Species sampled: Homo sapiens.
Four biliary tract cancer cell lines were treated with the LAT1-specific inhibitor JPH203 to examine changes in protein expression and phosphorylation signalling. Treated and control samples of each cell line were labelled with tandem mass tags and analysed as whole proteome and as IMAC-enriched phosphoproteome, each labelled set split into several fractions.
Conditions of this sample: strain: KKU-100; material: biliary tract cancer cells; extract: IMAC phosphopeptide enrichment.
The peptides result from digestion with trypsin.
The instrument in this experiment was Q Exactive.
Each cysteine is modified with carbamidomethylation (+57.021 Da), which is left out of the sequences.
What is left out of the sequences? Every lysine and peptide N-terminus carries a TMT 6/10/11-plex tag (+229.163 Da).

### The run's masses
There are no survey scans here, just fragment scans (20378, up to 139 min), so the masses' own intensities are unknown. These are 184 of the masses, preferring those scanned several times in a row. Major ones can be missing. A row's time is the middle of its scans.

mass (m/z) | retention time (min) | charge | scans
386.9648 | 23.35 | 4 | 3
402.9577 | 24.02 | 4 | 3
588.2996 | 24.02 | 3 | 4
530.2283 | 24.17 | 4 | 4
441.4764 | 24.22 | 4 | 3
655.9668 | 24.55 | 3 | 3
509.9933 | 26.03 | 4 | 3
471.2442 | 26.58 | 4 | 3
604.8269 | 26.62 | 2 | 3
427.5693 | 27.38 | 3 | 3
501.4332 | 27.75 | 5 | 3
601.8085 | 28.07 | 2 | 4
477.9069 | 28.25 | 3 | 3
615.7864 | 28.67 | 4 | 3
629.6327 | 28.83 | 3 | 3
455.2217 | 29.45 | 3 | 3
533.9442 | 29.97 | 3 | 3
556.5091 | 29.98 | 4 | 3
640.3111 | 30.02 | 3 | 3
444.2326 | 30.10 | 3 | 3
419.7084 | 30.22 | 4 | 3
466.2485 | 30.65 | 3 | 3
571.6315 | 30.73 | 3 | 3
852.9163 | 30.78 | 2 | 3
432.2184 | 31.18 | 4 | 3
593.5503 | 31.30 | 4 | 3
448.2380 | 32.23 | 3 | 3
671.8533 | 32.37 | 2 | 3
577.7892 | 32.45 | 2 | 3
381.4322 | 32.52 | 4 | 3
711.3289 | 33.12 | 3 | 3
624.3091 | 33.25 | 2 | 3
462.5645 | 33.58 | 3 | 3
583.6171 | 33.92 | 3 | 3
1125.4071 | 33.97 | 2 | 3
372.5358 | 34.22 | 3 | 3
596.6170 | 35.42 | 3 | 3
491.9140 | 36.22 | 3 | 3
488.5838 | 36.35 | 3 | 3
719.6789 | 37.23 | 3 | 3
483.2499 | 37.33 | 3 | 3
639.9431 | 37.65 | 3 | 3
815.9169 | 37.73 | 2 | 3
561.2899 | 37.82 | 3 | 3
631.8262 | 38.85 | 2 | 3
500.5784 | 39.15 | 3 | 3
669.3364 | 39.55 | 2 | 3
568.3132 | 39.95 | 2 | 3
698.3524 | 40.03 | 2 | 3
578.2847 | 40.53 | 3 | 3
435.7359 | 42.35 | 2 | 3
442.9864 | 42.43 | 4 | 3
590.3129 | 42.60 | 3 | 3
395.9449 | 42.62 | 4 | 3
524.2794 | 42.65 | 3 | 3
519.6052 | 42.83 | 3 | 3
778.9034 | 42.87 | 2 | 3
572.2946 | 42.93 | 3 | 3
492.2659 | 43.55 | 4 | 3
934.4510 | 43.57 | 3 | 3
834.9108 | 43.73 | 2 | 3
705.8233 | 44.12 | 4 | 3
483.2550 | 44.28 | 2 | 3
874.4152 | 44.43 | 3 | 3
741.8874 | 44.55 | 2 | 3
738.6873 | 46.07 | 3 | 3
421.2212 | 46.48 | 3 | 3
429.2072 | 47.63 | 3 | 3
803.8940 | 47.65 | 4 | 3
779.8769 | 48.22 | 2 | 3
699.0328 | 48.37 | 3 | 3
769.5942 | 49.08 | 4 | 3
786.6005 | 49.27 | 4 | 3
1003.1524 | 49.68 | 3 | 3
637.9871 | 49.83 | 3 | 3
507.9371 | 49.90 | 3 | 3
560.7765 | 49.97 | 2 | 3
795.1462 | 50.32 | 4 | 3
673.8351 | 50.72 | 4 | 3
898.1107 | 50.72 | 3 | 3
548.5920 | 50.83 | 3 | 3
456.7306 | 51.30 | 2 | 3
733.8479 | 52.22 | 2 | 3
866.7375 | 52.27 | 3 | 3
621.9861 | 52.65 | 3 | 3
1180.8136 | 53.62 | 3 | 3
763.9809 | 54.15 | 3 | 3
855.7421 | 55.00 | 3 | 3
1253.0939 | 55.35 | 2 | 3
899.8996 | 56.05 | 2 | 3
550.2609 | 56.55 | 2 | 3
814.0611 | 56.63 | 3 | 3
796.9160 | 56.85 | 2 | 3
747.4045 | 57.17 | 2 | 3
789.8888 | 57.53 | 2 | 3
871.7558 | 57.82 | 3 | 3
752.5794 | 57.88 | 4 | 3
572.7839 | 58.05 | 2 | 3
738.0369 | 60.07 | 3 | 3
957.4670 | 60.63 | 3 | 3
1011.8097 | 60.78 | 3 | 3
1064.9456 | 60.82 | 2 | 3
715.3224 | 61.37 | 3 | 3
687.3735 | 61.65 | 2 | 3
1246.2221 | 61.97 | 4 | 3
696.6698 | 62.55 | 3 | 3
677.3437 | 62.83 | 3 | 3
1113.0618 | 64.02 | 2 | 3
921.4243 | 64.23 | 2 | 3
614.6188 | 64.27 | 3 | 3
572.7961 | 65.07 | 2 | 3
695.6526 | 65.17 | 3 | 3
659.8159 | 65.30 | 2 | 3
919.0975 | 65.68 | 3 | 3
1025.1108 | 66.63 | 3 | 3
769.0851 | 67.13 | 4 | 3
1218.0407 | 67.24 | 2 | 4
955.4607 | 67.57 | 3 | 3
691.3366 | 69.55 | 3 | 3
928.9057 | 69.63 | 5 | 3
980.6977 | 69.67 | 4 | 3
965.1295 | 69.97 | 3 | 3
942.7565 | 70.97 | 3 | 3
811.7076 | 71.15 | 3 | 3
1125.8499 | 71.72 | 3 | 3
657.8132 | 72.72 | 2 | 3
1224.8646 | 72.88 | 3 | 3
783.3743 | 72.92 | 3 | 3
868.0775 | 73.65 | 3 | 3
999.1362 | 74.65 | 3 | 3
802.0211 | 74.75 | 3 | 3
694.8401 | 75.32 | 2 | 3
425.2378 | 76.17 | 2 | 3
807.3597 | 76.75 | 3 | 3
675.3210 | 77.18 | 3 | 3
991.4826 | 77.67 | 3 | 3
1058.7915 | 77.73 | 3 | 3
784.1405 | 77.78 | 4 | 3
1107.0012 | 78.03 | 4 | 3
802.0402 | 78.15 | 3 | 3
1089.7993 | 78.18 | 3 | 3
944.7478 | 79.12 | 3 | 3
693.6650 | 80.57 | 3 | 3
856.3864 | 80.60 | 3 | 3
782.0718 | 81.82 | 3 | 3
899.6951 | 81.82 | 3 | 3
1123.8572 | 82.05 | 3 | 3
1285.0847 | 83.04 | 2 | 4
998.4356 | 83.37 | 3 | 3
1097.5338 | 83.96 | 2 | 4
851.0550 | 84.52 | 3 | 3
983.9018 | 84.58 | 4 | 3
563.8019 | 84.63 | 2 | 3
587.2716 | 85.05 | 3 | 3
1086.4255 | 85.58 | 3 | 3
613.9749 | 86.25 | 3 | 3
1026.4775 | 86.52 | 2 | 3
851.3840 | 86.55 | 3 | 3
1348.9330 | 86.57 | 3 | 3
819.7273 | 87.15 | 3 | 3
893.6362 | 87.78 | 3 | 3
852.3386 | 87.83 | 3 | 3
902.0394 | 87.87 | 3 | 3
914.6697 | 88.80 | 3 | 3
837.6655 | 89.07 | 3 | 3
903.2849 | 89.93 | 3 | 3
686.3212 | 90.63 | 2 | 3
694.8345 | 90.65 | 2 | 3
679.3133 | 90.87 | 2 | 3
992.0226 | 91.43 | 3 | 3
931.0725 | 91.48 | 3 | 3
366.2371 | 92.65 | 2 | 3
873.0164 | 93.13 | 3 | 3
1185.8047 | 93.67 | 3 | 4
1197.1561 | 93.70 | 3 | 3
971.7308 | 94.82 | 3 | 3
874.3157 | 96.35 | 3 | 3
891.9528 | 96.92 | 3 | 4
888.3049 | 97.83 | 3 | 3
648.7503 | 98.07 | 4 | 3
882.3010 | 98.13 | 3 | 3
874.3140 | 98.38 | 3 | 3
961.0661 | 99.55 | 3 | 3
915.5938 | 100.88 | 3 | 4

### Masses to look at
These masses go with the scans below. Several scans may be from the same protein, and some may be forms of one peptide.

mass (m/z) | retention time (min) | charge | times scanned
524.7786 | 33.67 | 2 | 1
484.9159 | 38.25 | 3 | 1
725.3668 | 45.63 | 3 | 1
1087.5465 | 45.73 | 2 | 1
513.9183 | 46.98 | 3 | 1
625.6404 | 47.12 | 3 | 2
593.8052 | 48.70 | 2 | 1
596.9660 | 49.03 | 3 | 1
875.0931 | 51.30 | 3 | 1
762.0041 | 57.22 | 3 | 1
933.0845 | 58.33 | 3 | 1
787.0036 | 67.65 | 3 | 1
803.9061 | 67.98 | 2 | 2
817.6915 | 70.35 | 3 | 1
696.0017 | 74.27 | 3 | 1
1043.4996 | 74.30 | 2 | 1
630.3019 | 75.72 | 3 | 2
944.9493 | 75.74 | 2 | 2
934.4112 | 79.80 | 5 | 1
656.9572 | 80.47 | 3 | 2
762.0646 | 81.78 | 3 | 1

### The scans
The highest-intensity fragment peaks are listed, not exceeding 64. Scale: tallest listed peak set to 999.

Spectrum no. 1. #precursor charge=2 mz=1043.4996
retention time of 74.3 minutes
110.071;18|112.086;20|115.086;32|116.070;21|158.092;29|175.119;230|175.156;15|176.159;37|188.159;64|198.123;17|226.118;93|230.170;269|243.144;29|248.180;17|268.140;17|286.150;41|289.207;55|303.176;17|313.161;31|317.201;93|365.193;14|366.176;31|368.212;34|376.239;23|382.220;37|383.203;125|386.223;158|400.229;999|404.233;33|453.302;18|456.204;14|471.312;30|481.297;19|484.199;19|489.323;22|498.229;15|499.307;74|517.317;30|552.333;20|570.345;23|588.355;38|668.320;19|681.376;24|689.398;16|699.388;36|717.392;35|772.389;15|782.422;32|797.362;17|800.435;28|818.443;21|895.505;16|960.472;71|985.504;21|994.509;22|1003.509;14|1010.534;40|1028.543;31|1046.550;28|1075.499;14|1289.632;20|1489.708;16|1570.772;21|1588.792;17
Peak labels: 112.086 [imm. R-NH3], 158.092 [y1-NH3], 175.119 [y1], 198.123 [internal PQ-CO], 226.118 [internal PQ], 230.170 [whole tag], 286.150 [y2-NH3], 289.207 [a1], 303.176 [y2], 317.201 [b1], 382.220 [y3-H2O], 383.203 [y3-NH3], 386.223 [b2-H3PO4], 400.229 [y3], 456.204 [a2], 484.199 [b2], 498.229 [y4-NH3], 499.307 [b3-H3PO4], 570.345 [b4-H3PO4], 668.320 [b4], 699.388 [b5-H3PO4], 772.389 [y7], 797.362 [b5], 800.435 [b6-H3PO4], 960.472 [y9], 994.509 [parent-H3PO4(2+)], 1028.543 [b8-H3PO4], 1075.499 [y10], 1289.632 [y12], 1489.708 [y14], 1588.792 [b14-H3PO4]
Candidate: SS(ph)LAETLDSTGSLDPQR, almost certain
From: Solute carrier family 23 member 2 (SLC23A2, Q9UGH3)

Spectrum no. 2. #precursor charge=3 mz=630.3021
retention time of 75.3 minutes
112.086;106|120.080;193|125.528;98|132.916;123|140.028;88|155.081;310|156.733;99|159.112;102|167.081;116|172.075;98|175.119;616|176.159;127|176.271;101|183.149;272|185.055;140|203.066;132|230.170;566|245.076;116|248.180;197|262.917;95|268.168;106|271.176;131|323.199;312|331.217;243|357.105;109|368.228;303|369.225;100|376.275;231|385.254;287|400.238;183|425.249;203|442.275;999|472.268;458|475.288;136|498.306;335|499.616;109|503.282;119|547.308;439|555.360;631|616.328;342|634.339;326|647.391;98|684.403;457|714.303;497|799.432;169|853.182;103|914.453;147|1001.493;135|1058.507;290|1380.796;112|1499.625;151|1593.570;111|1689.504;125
Peak labels: 112.086 [imm. R-NH3], 120.080 [imm. F], 155.081 [internal GP], 175.119 [y1], 185.055 [internal SD-H2O], 203.066 [internal SD], 230.170 [whole tag], 245.076 [internal DE], 271.176 [y2-NH3], 331.217 [b1], 368.228 [y3-NH3], 385.254 [y3], 400.238 [b2-H3PO4], 425.249 [y4-NH3], 442.275 [y4], 547.308 [b3-H3PO4], 555.360 [y5], 634.339 [b4-H3PO4], 684.403 [y6], 714.303 [b4-H2O], 799.432 [y7], 914.453 [y8], 1001.493 [y9], 1058.507 [y10]
Candidate: TS(ph)FSVGSDDELGPIR, highly likely
From: Rho GTPase-activating protein 35 (ARHGAP35, Q9NRY4)

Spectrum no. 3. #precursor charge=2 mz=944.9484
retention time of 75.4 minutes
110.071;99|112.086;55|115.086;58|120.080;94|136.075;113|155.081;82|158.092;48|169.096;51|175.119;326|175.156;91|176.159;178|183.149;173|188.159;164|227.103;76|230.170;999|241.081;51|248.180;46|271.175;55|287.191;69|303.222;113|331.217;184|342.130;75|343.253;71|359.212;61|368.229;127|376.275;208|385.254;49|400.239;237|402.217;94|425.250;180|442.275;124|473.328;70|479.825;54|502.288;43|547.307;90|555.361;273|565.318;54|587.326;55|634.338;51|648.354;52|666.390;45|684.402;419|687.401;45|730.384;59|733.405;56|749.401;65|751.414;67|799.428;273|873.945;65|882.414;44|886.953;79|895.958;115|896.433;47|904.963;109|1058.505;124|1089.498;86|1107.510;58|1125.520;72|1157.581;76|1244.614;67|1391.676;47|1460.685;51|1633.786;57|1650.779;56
The same neutral mass as scan 2, at another charge and at about the same time. The peaks in common include scan 2's b1, y1, y3, y4, y5, y6, y7 and y10.
Peak labels: 112.086 [imm. R-NH3], 120.080 [imm. F], 155.081 [internal GP], 158.092 [y1-NH3], 175.119 [y1], 230.170 [whole tag], 271.175 [y2-NH3], 303.222 [a1], 331.217 [b1], 368.229 [y3-NH3], 385.254 [y3], 400.239 [b2-H3PO4], 425.250 [y4-NH3], 442.275 [y4], 547.307 [b3-H3PO4], 555.361 [y5], 634.338 [b4-H3PO4], 666.390 [y6-H2O], 684.402 [y6], 733.405 [b5-H3PO4], 799.428 [y7], 895.958 [parent-H3PO4(2+)], 1058.505 [y10], 1107.510 [b9-H3PO4], 1157.581 [y11], 1244.614 [y12], 1391.676 [y13]
Candidate: TS(ph)FSVGSDDELGPIR, highly likely; TSFS(ph)VGSDDELGPIR, less likely
The site of the modification is ambiguous.
From: Rho GTPase-activating protein 35 (ARHGAP35, Q9NRY4)

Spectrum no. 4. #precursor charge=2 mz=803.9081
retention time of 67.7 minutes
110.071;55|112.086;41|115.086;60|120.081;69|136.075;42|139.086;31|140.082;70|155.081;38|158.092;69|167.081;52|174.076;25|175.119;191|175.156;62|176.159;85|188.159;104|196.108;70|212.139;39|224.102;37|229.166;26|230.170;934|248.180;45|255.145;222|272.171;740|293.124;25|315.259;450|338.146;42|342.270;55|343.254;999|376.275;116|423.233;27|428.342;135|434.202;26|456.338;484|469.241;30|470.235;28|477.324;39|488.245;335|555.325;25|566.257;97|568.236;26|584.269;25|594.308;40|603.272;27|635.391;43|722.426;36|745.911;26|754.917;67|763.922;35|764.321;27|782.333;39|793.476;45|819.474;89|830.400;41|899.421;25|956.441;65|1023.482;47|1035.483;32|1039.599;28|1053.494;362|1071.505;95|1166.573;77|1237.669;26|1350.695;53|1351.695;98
Peak labels: 112.086 [imm. R-NH3], 155.081 [internal PG], 158.092 [y1-NH3], 175.119 [y1], 230.170 [whole tag], 255.145 [y2-NH3], 272.171 [y2], 315.259 [a1], 343.254 [b1], 428.342 [a2], 456.338 [b2], 470.235 [y4-H2O], 488.245 [y4], 603.272 [y5], 754.917 [parent-H3PO4(2+)], 793.476 [b6-H3PO4], 830.400 [y7], 899.421 [y8-H3PO4], 956.441 [y9-H3PO4], 1053.494 [y10-H3PO4], 1166.573 [y11-H3PO4], 1237.669 [b10-H3PO4]
Candidate: LIPGS(ph)NLDSEPR, almost certain
From: Protein GOLM2 (GOLM2, Q6P4E1)

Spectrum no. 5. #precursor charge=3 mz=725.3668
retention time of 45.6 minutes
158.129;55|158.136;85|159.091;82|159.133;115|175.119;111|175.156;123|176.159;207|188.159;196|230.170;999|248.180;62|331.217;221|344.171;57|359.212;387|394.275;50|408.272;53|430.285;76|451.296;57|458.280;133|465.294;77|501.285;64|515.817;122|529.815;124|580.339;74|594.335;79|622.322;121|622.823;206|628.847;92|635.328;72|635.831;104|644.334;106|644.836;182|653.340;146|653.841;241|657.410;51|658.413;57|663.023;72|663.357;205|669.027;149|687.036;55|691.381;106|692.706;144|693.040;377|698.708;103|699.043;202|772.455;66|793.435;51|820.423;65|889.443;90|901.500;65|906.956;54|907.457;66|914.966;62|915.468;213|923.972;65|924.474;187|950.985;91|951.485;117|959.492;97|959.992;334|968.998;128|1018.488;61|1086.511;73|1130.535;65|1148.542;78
Peak labels: 230.170 [whole tag], 331.217 [a1], 359.212 [b1], 408.272 [b3(2+)], 430.285 [a2], 458.280 [b2], 465.294 [b4(2+)], 529.815 [b5(2+)], 594.335 [b6(2+)], 628.847 [b7-H3PO4(2+)], 691.381 [y4], 692.706 [parent-H3PO4(3+)], 820.423 [y5], 889.443 [y6-H3PO4], 1018.488 [y7-H3PO4]
Candidate: EVKNEES(ph)EKEDA, almost certain
From: Large ribosomal subunit protein uL1m (MRPL1, Q9BYD6)

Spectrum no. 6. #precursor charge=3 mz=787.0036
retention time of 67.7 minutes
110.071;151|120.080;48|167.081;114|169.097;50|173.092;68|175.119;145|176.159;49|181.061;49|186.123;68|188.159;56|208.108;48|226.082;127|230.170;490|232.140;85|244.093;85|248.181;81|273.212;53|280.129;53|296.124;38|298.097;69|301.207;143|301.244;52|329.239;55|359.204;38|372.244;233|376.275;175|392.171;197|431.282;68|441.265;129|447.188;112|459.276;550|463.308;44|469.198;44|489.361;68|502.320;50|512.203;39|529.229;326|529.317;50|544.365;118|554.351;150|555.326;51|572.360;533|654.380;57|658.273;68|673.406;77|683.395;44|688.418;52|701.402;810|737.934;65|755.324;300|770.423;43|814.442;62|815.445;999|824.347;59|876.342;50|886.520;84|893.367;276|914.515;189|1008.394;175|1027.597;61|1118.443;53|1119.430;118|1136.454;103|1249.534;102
Peak labels: 110.071 [imm. H], 175.119 [y1], 226.082 [internal EN-H2O], 230.170 [whole tag], 232.140 [y2], 244.093 [internal EN], 273.212 [a1], 298.097 [internal HC], 301.207 [b1], 372.244 [b2], 392.171 [y3], 431.282 [a3], 441.265 [b3-H2O], 459.276 [b3], 512.203 [y4-NH3], 529.229 [y4], 544.365 [a4], 554.351 [b4-H2O], 572.360 [b4], 658.273 [y5], 673.406 [a5], 683.395 [b5-H2O], 701.402 [b5], 755.324 [y6], 815.445 [b6], 824.347 [y7-H3PO4], 886.520 [a7], 914.515 [b7], 1027.597 [b8]
Candidate: AASIENVLQDS(ph)S(ph)PEHCGR, almost certain
From: E3 ubiquitin-protein ligase MGRN1 (MGRN1, O60291)

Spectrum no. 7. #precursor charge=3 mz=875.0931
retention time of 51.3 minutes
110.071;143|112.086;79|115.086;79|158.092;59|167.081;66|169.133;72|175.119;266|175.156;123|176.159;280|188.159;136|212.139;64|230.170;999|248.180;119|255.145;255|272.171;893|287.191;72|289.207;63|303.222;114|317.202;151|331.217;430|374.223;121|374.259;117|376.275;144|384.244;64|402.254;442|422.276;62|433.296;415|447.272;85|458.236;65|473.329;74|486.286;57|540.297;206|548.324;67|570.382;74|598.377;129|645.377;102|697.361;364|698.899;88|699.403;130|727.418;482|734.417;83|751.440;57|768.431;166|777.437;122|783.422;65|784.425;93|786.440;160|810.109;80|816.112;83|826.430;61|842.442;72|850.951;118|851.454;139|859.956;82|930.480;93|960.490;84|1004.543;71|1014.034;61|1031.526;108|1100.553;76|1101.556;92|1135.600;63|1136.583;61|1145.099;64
Peak labels: 110.071 [imm. H], 112.086 [imm. R-NH3], 158.092 [y1-NH3], 175.119 [y1], 230.170 [whole tag], 255.145 [y2-NH3], 272.171 [y2], 303.222 [a1], 331.217 [b1], 374.259 [a2], 384.244 [b2-H2O], 402.254 [b2], 458.236 [y4], 570.382 [a4], 598.377 [b4], 697.361 [y7], 698.899 [b11-H3PO4(2+)], 699.403 [b11-H3PO4(2+)+i], 727.418 [b5], 734.417 [b12-H3PO4(2+)], 960.490 [y10-H3PO4], 1031.526 [y11-H3PO4]
Candidate: TAPVEPPLRHS(ph)APPS(ph)PAAGEPR, highly likely
From: Protein phosphatase 1 regulatory subunit 3F (PPP1R3F, Q6ZSY5)

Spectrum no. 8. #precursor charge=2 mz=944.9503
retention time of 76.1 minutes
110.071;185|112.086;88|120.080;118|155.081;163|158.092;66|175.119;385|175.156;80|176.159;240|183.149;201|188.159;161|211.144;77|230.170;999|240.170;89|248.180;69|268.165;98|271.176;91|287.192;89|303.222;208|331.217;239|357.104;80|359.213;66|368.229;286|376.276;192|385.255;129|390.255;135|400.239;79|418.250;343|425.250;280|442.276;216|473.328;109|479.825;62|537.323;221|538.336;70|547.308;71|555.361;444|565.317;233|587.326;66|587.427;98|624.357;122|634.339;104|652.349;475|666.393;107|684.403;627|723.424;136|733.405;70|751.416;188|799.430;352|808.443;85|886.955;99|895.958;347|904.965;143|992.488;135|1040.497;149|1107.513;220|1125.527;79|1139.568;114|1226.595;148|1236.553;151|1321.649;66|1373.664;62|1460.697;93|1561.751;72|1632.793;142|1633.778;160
Same neutral mass as scan 2, in a different charge state. A modification may sit on another residue here, which would move the fragments between the two sites. Recurring here: scan 2's b1, y1, y3, y4, y5, y6 and y7.
Peak labels: 112.086 [imm. R-NH3], 120.080 [imm. F], 155.081 [internal GP], 158.092 [y1-NH3], 175.119 [y1], 183.149 [internal PI-CO], 211.144 [internal PI], 230.170 [whole tag], 268.165 [internal LGP], 271.176 [y2-NH3], 303.222 [a1], 331.217 [b1], 368.229 [y3-NH3], 385.255 [y3], 390.255 [a2], 400.239 [b2-H2O], 418.250 [b2], 425.250 [y4-NH3], 442.276 [y4], 537.323 [a3], 538.336 [y5-NH3], 547.308 [b3-H2O], 555.361 [y5], 565.317 [b3], 624.357 [a4], 634.339 [b4-H2O], 652.349 [b4], 666.393 [y6-H2O], 684.403 [y6], 723.424 [a5], 733.405 [b5-H2O], 751.416 [b5], 799.430 [y7], 808.443 [b6], 895.958 [parent-H3PO4(2+)], 992.488 [b8-H3PO4], 1040.497 [y10-H3PO4], 1107.513 [b9-H3PO4], 1139.568 [y11-H3PO4], 1226.595 [y12-H3PO4], 1236.553 [b10-H3PO4], 1373.664 [y13-H3PO4], 1460.697 [y14-H3PO4]
Candidate: TSFSVGS(ph)DDELGPIR, almost certain
From: Rho GTPase-activating protein 35 (ARHGAP35, Q9NRY4)

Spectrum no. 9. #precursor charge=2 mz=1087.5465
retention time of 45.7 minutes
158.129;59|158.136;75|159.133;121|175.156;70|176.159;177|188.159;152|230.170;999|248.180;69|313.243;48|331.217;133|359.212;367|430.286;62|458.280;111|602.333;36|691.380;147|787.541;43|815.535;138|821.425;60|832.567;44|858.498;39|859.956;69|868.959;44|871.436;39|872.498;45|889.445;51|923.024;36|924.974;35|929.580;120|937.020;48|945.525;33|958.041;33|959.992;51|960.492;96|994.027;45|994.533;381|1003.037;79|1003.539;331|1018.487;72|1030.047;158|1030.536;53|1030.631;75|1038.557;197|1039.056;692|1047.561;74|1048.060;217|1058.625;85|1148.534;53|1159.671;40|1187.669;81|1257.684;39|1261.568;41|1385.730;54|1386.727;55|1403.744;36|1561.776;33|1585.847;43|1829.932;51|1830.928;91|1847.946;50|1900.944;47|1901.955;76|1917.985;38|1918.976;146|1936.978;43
The same neutral mass as scan 5, at another charge and at about the same time. Shared peaks include that scan's b1, b2 and y4.
Peak labels: 230.170 [whole tag], 331.217 [a1], 359.212 [b1], 430.286 [a2], 458.280 [b2], 602.333 [internal KED], 691.380 [y4], 787.541 [a3], 815.535 [b3], 889.445 [y6-H3PO4], 929.580 [b4], 994.027 [b11-H3PO4(2+)], 1018.487 [y7-H3PO4], 1030.631 [a5], 1038.557 [parent-H3PO4(2+)], 1058.625 [b5], 1159.671 [a6], 1187.669 [b6], 1261.568 [y9-H3PO4], 1385.730 [b8-H3PO4], 1386.727 [b8-H3PO4+i]
Candidate: EVKNEES(ph)EKEDA, almost certain
From: Large ribosomal subunit protein uL1m (MRPL1, Q9BYD6)

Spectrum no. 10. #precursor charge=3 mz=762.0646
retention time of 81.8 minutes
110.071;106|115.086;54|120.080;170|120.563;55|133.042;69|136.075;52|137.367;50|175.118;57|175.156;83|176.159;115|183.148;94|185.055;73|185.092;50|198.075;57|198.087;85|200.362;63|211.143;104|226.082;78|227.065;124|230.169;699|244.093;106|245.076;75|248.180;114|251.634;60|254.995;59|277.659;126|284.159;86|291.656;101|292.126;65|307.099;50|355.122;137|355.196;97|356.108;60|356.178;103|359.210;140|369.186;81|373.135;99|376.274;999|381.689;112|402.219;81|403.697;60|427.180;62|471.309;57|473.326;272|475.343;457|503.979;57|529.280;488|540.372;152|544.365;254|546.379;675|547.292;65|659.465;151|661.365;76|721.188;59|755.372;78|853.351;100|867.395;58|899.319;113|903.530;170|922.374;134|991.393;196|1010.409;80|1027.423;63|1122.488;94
Peak labels: 230.169 [whole tag], 355.122 [internal QDE-H2O], 359.210 [b1], 373.135 [internal QDE], 376.274 [y1], 475.343 [y2], 529.280 [b3-H3PO4], 546.379 [y3], 659.465 [y4], 755.372 [b5-H3PO4], 853.351 [b5], 903.530 [y6], 922.374 [b6-H2O], 1027.423 [b7], 1122.488 [b8-H2O]
Candidate: ETS(ph)PESSLIQDEIAVK, highly likely; ET(ph)SPESSLIQDEIAVK, less likely
The site of the modification is ambiguous.
From: Microtubule-associated protein 2 (MAP2, P11137)

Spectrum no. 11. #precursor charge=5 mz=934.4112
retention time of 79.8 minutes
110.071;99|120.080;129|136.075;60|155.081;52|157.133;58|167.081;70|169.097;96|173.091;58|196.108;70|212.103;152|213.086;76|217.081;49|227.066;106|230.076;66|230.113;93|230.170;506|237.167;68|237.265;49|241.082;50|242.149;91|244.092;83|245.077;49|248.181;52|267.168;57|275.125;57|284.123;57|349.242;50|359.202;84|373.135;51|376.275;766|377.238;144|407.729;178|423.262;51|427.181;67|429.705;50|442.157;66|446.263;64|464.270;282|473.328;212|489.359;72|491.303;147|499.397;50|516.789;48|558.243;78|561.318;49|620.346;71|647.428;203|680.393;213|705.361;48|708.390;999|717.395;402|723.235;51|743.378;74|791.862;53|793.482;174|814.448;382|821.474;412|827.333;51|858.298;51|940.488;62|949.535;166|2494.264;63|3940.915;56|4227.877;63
Peak labels: 110.071 [imm. H], 120.080 [imm. F], 155.081 [internal GP], 169.097 [internal AP], 212.103 [internal TQ-H2O], 217.081 [internal ED-CO], 227.066 [internal ED-H2O], 230.076 [internal DN], 230.113 [internal TQ], 230.170 [whole tag], 242.149 [internal LQ], 244.092 [internal QD], 245.077 [internal ED], 275.125 [internal HH], 284.123 [internal PAD], 349.242 [a1], 359.202 [y4(2+)], 373.135 [internal QDE], 376.275 [y1], 377.238 [b1], 407.729 [y5(2+)], 446.263 [b2-H2O], 464.270 [b2], 491.303 [y2], 558.243 [internal PADHH], 561.318 [b3], 620.346 [y3], 680.393 [a4], 708.390 [b4], 717.395 [y4], 793.482 [a5], 814.448 [y5], 821.474 [b5], 940.488 [y7-H3PO4], 949.535 [b6]
Candidate: FSPFLQT(ph)AEDNTQDEVAGAPADHHGPSDEEQGS(ph)PPEDK, more likely than not
From: Ras-responsive element-binding protein 1 (RREB1, Q92766), if the peptide is right

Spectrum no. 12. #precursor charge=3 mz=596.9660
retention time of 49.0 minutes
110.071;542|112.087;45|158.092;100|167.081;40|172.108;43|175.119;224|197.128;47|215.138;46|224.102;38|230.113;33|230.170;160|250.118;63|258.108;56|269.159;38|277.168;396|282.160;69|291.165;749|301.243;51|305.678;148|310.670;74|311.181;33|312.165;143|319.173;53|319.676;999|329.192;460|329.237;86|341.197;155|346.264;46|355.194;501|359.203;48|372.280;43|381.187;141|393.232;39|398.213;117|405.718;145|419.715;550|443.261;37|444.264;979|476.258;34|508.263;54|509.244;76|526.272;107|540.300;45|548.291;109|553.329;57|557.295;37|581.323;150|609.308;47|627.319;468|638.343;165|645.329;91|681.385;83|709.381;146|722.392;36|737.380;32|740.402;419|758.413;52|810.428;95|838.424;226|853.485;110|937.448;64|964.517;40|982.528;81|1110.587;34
Peak labels: 110.071 [imm. H], 112.087 [imm. R-NH3], 158.092 [y1-NH3], 175.119 [y1], 197.128 [internal IT-H2O], 215.138 [internal IT], 230.113 [internal TQ], 230.170 [whole tag], 258.108 [internal GAE], 282.160 [b3-H2O(2+)], 291.165 [b3(2+)], 301.243 [a1], 310.670 [b4-H2O(2+)], 311.181 [y3-H2O], 312.165 [y3-NH3], 319.676 [b4(2+)], 329.192 [y3], 329.237 [b1], 355.194 [b5(2+)], 398.213 [y4-H3PO4], 419.715 [b6(2+)], 444.264 [b2], 476.258 [b7(2+)], 526.272 [y5-H3PO4], 553.329 [a3], 581.323 [b3], 627.319 [y6-H3PO4], 638.343 [b4], 681.385 [a5], 709.381 [b5], 740.402 [y7-H3PO4], 810.428 [a6], 838.424 [b6], 853.485 [y8-H3PO4], 982.528 [y9-H3PO4], 1110.587 [y11-H3PO4]
Candidate: VDHGAEIITQS(ph)PGR, almost certain
From: Microtubule-associated protein 2 (MAP2, P11137)

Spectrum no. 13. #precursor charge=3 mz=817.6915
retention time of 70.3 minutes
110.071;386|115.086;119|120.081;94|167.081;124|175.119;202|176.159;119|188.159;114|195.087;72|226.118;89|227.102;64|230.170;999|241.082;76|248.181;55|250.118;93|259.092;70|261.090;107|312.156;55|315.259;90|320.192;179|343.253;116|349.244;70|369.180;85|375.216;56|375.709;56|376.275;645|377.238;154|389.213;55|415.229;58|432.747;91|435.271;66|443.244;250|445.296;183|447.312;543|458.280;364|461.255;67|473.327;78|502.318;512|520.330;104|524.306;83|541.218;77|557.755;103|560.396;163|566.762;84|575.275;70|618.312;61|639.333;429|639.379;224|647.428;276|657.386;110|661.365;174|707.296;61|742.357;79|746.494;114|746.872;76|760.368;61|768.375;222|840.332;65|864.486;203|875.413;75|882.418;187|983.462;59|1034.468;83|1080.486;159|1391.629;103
Peak labels: 110.071 [imm. H], 120.081 [imm. F], 230.170 [whole tag], 312.156 [internal PVD], 320.192 [y4-H3PO4(2+)], 349.244 [a1], 369.180 [y4(2+)], 376.275 [y1], 377.238 [b1], 432.747 [y6-H3PO4(2+)], 445.296 [y2-H3PO4], 502.318 [y3-H3PO4], 524.306 [b2], 639.333 [b3], 639.379 [y4-H3PO4], 768.375 [b4], 864.486 [y6-H3PO4], 882.418 [b5], 1080.486 [b7-H3PO4], 1391.629 [b10-H3PO4]
Candidate: FFDENES(ph)PVDPQHGS(ph)K, almost certain
From: Protein GOLM2 (GOLM2, Q6P4E1)

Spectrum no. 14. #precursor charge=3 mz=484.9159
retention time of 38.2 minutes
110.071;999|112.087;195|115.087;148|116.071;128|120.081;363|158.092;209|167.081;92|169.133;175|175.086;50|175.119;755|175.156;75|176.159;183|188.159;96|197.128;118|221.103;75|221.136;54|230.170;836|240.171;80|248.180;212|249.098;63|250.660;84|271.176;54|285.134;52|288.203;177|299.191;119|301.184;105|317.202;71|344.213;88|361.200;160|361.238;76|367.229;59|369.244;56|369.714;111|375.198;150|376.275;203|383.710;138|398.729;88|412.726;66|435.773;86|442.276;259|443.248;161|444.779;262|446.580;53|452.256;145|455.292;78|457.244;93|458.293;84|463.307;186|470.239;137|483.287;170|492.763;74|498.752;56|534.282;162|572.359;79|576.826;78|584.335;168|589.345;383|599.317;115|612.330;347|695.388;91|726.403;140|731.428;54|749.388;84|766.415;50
Peak labels: 110.071 [imm. H], 112.087 [imm. R-NH3], 120.081 [imm. F], 158.092 [y1-NH3], 175.119 [y1], 230.170 [whole tag], 250.660 [b2(2+)], 271.176 [y2-NH3], 285.134 [internal HF], 288.203 [y2], 344.213 [b1], 375.198 [b4-NH3(2+)], 383.710 [b4(2+)], 442.276 [y4-H3PO4], 452.256 [parent-H3PO4(3+)], 457.244 [b5(2+)], 483.287 [b2-NH3], 492.763 [b6(2+)], 534.282 [b7-H3PO4(2+)], 589.345 [y5-H3PO4], 612.330 [b3-NH3], 726.403 [y6-H3PO4], 749.388 [b4-NH3], 766.415 [b4]
Candidate: NREHFAT(ph)IR, almost certain
From: Serine/threonine-protein kinase TAO1 (TAOK1, Q7L7X3)

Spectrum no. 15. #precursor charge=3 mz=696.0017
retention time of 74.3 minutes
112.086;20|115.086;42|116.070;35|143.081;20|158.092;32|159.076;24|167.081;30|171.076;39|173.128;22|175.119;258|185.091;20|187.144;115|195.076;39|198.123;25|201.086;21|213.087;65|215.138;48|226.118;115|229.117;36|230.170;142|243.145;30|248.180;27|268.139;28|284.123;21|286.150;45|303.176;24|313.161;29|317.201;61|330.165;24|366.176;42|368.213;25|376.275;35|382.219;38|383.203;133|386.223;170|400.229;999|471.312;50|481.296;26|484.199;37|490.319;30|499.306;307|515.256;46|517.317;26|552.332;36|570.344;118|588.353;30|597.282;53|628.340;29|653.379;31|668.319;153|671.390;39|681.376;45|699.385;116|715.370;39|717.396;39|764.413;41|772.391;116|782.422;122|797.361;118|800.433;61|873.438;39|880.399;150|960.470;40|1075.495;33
The same neutral mass as scan 1, at another charge and at about the same time. The peaks in common include scan 1's b4, b5, y1, y2, y3, y7, y9 and y10.
Peak labels: 112.086 [imm. R-NH3], 158.092 [y1-NH3], 159.076 [internal TG], 175.119 [y1], 185.091 [internal DP-CO], 187.144 [internal TL-CO], 198.123 [internal PQ-CO], 201.086 [internal AE], 213.087 [internal DP], 215.138 [internal TL], 226.118 [internal PQ], 229.117 [internal LD], 230.170 [whole tag], 286.150 [y2-NH3], 303.176 [y2], 317.201 [b1], 330.165 [internal TLD], 382.219 [y3-H2O], 383.203 [y3-NH3], 386.223 [b2-H3PO4], 400.229 [y3], 484.199 [b2], 499.306 [b3-H3PO4], 515.256 [y4], 570.344 [b4-H3PO4], 597.282 [b3], 628.340 [y5], 668.319 [b4], 699.385 [b5-H3PO4], 715.370 [y6], 772.391 [y7], 797.361 [b5], 800.433 [b6-H3PO4], 873.438 [y8], 880.399 [b6-H2O], 960.470 [y9], 1075.495 [y10]
Candidate: SS(ph)LAETLDSTGSLDPQR, almost certain
From: Solute carrier family 23 member 2 (SLC23A2, Q9UGH3)

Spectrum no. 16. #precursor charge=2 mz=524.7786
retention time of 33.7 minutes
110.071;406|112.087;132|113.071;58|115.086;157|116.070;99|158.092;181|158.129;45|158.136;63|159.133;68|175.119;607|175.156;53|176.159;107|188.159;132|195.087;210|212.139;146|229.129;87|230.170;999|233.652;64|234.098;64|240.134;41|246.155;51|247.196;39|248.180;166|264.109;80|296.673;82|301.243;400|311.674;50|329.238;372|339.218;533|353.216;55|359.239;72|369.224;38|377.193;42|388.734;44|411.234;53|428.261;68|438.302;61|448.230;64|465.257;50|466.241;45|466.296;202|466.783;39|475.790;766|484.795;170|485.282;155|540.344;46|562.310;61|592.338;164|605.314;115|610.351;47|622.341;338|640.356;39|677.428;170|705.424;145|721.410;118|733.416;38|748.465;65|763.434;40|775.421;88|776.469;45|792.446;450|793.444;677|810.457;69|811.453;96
Peak labels: 110.071 [imm. H], 112.087 [imm. R-NH3], 158.092 [y1-NH3], 175.119 [y1], 195.087 [internal HG], 229.129 [y2-NH3], 230.170 [whole tag], 246.155 [y2], 296.673 [b4-H3PO4(2+)], 301.243 [a1], 311.674 [y6-H3PO4(2+)], 329.238 [b1], 353.216 [b5-H3PO4(2+)], 359.239 [y3], 388.734 [b6-H3PO4(2+)], 428.261 [y4-H3PO4], 438.302 [a2], 466.296 [b2], 475.790 [parent-H3PO4(2+)], 485.282 [y5-H3PO4], 592.338 [b4-H3PO4], 622.341 [y6-H3PO4], 705.424 [b5-H3PO4]
Candidate: VHGS(ph)LAR, almost certain
From: Ubiquitin-like FUBI-ribosomal protein eS30 fusion protein (FAU, P62861)

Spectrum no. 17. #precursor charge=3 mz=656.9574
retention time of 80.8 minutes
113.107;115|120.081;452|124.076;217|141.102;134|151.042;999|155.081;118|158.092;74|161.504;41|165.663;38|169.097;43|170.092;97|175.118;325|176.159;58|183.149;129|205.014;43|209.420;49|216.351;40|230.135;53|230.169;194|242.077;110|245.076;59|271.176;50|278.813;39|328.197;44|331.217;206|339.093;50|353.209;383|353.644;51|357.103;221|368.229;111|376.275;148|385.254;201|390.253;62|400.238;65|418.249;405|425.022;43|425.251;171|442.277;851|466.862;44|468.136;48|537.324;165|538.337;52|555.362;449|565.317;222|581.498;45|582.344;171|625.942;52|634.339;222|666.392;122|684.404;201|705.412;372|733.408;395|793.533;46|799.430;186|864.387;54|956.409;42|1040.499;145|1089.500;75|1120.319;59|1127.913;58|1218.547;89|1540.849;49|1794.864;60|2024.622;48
Relative to scan 8, the neutral mass is about 79.96 Da heavier. The peaks in common include that scan's b2, b3, y1, y3, y4, y5, y6 and y7.
Peak labels: 120.081 [imm. F], 155.081 [internal GP], 158.092 [y1-NH3], 175.118 [y1], 230.169 [whole tag], 245.076 [internal DE], 271.176 [y2-NH3], 331.217 [b1], 368.229 [y3-NH3], 385.254 [y3], 390.253 [a2], 400.238 [b2-H2O], 418.249 [b2], 425.251 [y4-NH3], 442.277 [y4], 537.324 [a3], 538.337 [y5-NH3], 555.362 [y5], 565.317 [b3], 634.339 [b4-H3PO4], 666.392 [y6-H2O], 684.404 [y6], 733.408 [b5-H3PO4], 799.430 [y7], 1040.499 [y10-H3PO4]
Candidate: TSFS(ph)VGS(ph)DDELGPIR, almost certain
From: Rho GTPase-activating protein 35 (ARHGAP35, Q9NRY4)

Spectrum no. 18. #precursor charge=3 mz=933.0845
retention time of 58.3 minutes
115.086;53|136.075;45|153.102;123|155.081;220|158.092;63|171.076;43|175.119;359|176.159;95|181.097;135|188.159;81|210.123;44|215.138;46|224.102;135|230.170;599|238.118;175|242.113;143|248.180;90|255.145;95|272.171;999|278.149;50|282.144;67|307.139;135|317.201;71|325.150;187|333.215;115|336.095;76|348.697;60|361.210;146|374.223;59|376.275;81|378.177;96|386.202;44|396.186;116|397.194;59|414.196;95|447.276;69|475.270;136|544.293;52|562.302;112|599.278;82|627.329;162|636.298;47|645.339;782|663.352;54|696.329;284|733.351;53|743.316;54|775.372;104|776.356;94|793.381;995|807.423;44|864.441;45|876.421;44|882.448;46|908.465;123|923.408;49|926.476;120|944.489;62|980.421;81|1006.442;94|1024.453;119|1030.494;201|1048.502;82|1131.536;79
Peak labels: 136.075 [imm. Y], 155.081 [internal PG], 158.092 [y1-NH3], 175.119 [y1], 224.102 [internal PGS-H2O], 230.170 [whole tag], 242.113 [internal PGS], 282.144 [internal PPS], 317.201 [b1], 336.095 [internal T(ph)PG], 374.223 [b2], 397.194 [y7(2+)], 414.196 [internal PGSTA], 447.276 [a3], 475.270 [b3], 544.293 [b4-H2O], 562.302 [b4], 599.278 [y5], 645.339 [b5-H3PO4], 696.329 [y6], 743.316 [b5], 775.372 [y7-H2O], 776.356 [y7-NH3], 793.381 [y7], 876.421 [y8-H2O], 923.408 [b7-H2O], 944.489 [b8-H3PO4], 1024.453 [b8-H2O], 1030.494 [y10-H2O], 1048.502 [y10], 1131.536 [y11-H3PO4]
Candidate: SGTST(ph)PTTPGSTAIT(ph)PGTPPSYSSR, about even; SGTST(ph)PTTPGSTAITPGT(ph)PPSYSSR, less likely
The site of the modification is ambiguous.
From: Microtubule-associated protein 2 (MAP2, P11137), if the peptide is right

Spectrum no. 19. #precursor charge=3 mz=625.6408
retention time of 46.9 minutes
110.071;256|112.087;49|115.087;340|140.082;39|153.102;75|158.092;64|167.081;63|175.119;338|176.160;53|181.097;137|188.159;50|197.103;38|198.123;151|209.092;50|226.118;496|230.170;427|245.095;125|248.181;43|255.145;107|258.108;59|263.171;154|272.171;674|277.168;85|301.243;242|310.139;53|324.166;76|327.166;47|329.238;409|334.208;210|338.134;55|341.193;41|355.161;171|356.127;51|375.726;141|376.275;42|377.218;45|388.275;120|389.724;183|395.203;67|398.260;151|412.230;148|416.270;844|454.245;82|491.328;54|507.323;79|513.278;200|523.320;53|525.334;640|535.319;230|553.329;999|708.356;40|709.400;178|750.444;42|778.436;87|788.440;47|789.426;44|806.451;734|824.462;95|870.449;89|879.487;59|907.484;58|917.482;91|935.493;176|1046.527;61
Peak labels: 110.071 [imm. H], 112.087 [imm. R-NH3], 158.092 [y1-NH3], 175.119 [y1], 198.123 [internal PQ-CO], 226.118 [internal PQ], 230.170 [whole tag], 245.095 [internal PM(ox)], 255.145 [y2-NH3], 258.108 [internal QE], 272.171 [y2], 277.168 [b3(2+)], 301.243 [a1], 329.238 [b1], 341.193 [y3-H3PO4], 355.161 [internal PQE], 388.275 [a2], 389.724 [b5(2+)], 398.260 [b2-H2O], 412.230 [y4-H3PO4], 416.270 [b2], 454.245 [b6(2+)], 513.278 [y5-H3PO4], 525.334 [a3], 535.319 [b3-H2O], 553.329 [b3], 750.444 [a5], 778.436 [b5], 870.449 [y8-H3PO4], 879.487 [a6], 907.484 [b6]
Candidate: VSHPQEPM(ox)LTAS(ph)PR, almost certain
From: Carboxyl-terminal PDZ ligand of neuronal nitric oxide synthase protein (NOS1AP, O75052)

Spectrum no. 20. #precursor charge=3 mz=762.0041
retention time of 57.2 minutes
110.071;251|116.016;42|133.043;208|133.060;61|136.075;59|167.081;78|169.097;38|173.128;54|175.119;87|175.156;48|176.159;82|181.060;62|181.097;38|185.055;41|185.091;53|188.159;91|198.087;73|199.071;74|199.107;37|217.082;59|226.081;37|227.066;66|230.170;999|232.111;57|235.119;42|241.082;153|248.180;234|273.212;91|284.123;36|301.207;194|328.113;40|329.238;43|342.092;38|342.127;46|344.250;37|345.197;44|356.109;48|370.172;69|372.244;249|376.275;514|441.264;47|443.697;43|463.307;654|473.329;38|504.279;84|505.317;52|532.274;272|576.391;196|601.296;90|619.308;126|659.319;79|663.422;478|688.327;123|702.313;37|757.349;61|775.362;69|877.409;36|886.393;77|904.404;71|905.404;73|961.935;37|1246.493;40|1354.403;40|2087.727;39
Peak labels: no assignments
Candidate: unidentified

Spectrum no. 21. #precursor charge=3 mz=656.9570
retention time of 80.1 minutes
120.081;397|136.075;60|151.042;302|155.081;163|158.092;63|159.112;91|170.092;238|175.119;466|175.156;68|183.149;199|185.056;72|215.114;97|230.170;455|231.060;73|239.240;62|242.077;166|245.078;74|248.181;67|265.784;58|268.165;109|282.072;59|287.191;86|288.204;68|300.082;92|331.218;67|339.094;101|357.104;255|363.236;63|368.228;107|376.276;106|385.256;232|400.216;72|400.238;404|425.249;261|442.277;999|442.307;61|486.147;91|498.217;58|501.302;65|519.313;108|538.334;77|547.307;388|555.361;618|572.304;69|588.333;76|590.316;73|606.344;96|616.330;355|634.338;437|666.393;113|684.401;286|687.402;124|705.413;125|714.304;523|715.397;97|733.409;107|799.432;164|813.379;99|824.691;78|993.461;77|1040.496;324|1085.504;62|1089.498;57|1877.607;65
Same precursor as scan 17. A modification may sit on another residue here, which would move the fragments between the two sites. Shared peaks include that scan's b1, y1, y3, y4, y5, y6 and y7.
Peak labels: 120.081 [imm. F], 155.081 [internal GP], 158.092 [y1-NH3], 175.119 [y1], 230.170 [whole tag], 231.060 [internal DD], 245.078 [internal DE], 268.165 [internal LGP], 288.204 [y2], 331.218 [b1], 368.228 [y3-NH3], 385.256 [y3], 400.216 [y7(2+)], 400.238 [b2-H3PO4], 425.249 [y4-NH3], 442.277 [y4], 498.217 [b2], 538.334 [y5-NH3], 547.307 [b3-H3PO4], 555.361 [y5], 634.338 [b4-H3PO4], 666.393 [y6-H2O], 684.401 [y6], 714.304 [b4-H2O], 733.409 [b5-H3PO4], 799.432 [y7], 813.379 [b5-H2O], 1040.496 [y10-H3PO4]
Candidate: TS(ph)FSVGS(ph)DDELGPIR, almost certain
From: Rho GTPase-activating protein 35 (ARHGAP35, Q9NRY4)

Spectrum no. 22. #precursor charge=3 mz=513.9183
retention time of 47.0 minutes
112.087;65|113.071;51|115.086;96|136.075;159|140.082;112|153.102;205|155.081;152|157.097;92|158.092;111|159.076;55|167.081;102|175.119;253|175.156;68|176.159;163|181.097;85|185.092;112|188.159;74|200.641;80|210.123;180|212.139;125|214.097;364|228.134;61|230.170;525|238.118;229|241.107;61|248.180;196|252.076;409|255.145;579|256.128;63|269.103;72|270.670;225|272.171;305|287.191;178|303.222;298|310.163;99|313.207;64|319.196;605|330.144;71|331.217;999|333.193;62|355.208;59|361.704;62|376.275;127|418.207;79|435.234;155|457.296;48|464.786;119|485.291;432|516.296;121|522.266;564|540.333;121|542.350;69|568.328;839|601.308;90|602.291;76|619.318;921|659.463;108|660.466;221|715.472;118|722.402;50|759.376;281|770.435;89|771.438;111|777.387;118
Peak labels: 112.087 [imm. R-NH3], 136.075 [imm. Y], 155.081 [internal PG], 157.097 [internal PS-CO], 158.092 [y1-NH3], 159.076 [internal GT], 167.081 [internal PS-H2O], 175.119 [y1], 185.092 [internal PS], 230.170 [whole tag], 238.118 [internal PGT-H2O], 255.145 [y2-NH3], 256.128 [internal PGT], 272.171 [y2], 303.222 [a1], 310.163 [y5(2+)], 331.217 [b1], 418.207 [y3-NH3], 435.234 [y3], 457.296 [a3], 485.291 [b3], 522.266 [y4], 568.328 [b4-H3PO4], 601.308 [y5-H2O], 602.291 [y5-NH3], 619.318 [y5], 722.402 [b6-H3PO4], 759.376 [y7-H2O], 777.387 [y7]
Candidate: TPGT(ph)PGTPSYPR, almost certain
From: Microtubule-associated protein 2 (MAP2, P11137)

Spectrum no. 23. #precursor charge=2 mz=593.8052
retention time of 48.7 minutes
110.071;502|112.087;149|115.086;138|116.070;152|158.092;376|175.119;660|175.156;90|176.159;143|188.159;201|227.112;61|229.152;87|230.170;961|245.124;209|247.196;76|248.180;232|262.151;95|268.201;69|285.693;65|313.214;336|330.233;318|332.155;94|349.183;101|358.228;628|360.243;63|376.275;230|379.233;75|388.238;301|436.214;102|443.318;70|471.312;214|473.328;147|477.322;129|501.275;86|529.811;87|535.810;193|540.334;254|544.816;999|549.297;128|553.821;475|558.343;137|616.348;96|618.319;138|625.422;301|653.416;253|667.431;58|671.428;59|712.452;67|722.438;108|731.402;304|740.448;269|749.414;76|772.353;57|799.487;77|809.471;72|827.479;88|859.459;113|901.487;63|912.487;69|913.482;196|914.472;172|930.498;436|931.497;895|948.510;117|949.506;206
Peak labels: 112.087 [imm. R-NH3], 158.092 [y1-NH3], 175.119 [y1], 230.170 [whole tag], 245.124 [y2-NH3], 262.151 [y2], 330.233 [a1], 332.155 [y3-NH3], 349.183 [y3], 358.228 [b1], 436.214 [y4], 443.318 [a2], 471.312 [b2], 540.334 [b3-H3PO4], 544.816 [parent-H3PO4(2+)], 549.297 [y5], 618.319 [y6-H3PO4], 653.416 [b4-H3PO4], 731.402 [y7-H3PO4], 740.448 [b5-H3PO4], 827.479 [b6-H3PO4]
Candidate: QLS(ph)LSSSR, highly likely; QLSLS(ph)SSR, less likely
The site of the modification is ambiguous.
From: LIM domain-containing protein 1 (LIMD1, Q9UGP4)

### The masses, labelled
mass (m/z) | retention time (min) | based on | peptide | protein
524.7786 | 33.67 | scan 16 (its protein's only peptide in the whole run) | VHGS(ph)LAR | FAU (rests on one peptide)
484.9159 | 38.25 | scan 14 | NREHFAT(ph)IR | TAOK1
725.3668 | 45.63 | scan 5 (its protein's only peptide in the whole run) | EVKNEES(ph)EKEDA | MRPL1 (rests on one peptide)
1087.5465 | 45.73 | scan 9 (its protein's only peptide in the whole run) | EVKNEES(ph)EKEDA | MRPL1 (rests on one peptide)
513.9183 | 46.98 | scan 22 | TPGT(ph)PGTPSYPR | MAP2
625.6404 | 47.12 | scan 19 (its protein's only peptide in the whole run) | VSHPQEPM(ox)LTAS(ph)PR | NOS1AP (rests on one peptide)
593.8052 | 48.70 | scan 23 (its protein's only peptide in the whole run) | QLS(ph)LSSSR (site uncertain) | LIMD1 (rests on one peptide)
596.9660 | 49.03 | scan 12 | VDHGAEIITQS(ph)PGR | MAP2
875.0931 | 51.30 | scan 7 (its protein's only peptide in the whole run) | TAPVEPPLRHS(ph)APPS(ph)PAAGEPR | PPP1R3F (rests on one peptide)
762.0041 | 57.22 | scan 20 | unlabelled | -
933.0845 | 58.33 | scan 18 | SGTST(ph)PTTPGSTAIT(ph)PGTPPSYSSR (only a guess) | MAP2, if the peptide is right
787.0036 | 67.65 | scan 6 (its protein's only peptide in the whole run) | AASIENVLQDS(ph)S(ph)PEHCGR | MGRN1 (rests on one peptide)
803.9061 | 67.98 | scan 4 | LIPGS(ph)NLDSEPR | GOLM2
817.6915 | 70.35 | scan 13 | FFDENES(ph)PVDPQHGS(ph)K | GOLM2
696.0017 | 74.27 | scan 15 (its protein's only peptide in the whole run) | SS(ph)LAETLDSTGSLDPQR | SLC23A2 (rests on one peptide)
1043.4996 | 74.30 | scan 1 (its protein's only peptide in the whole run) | SS(ph)LAETLDSTGSLDPQR | SLC23A2 (rests on one peptide)
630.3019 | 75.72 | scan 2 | TS(ph)FSVGSDDELGPIR | ARHGAP35
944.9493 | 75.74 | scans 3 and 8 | TSFSVGS(ph)DDELGPIR | ARHGAP35
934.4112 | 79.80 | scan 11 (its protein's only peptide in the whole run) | FSPFLQT(ph)AEDNTQDEVAGAPADHHGPSDEEQGS(ph)PPEDK (uncertain) | RREB1, if the peptide is right (rests on one peptide)
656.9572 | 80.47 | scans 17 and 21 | TSFS(ph)VGS(ph)DDELGPIR | ARHGAP35
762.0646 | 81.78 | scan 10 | ETS(ph)PESSLIQDEIAVK (site uncertain) | MAP2

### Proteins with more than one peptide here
- Scans 4 and 13: 2 peptides of Protein GOLM2 (GOLM2, Q6P4E1). These scans cover residues 324-335 and 360-375 of its 436 residues.
- Scans 10, 12 and 22: 3 peptides of Microtubule-associated protein 2 (MAP2, P11137). These scans cover residues 1153-1168, 1613-1624 and 1772-1785 of its 1827 residues. Scan 18 may belong here too.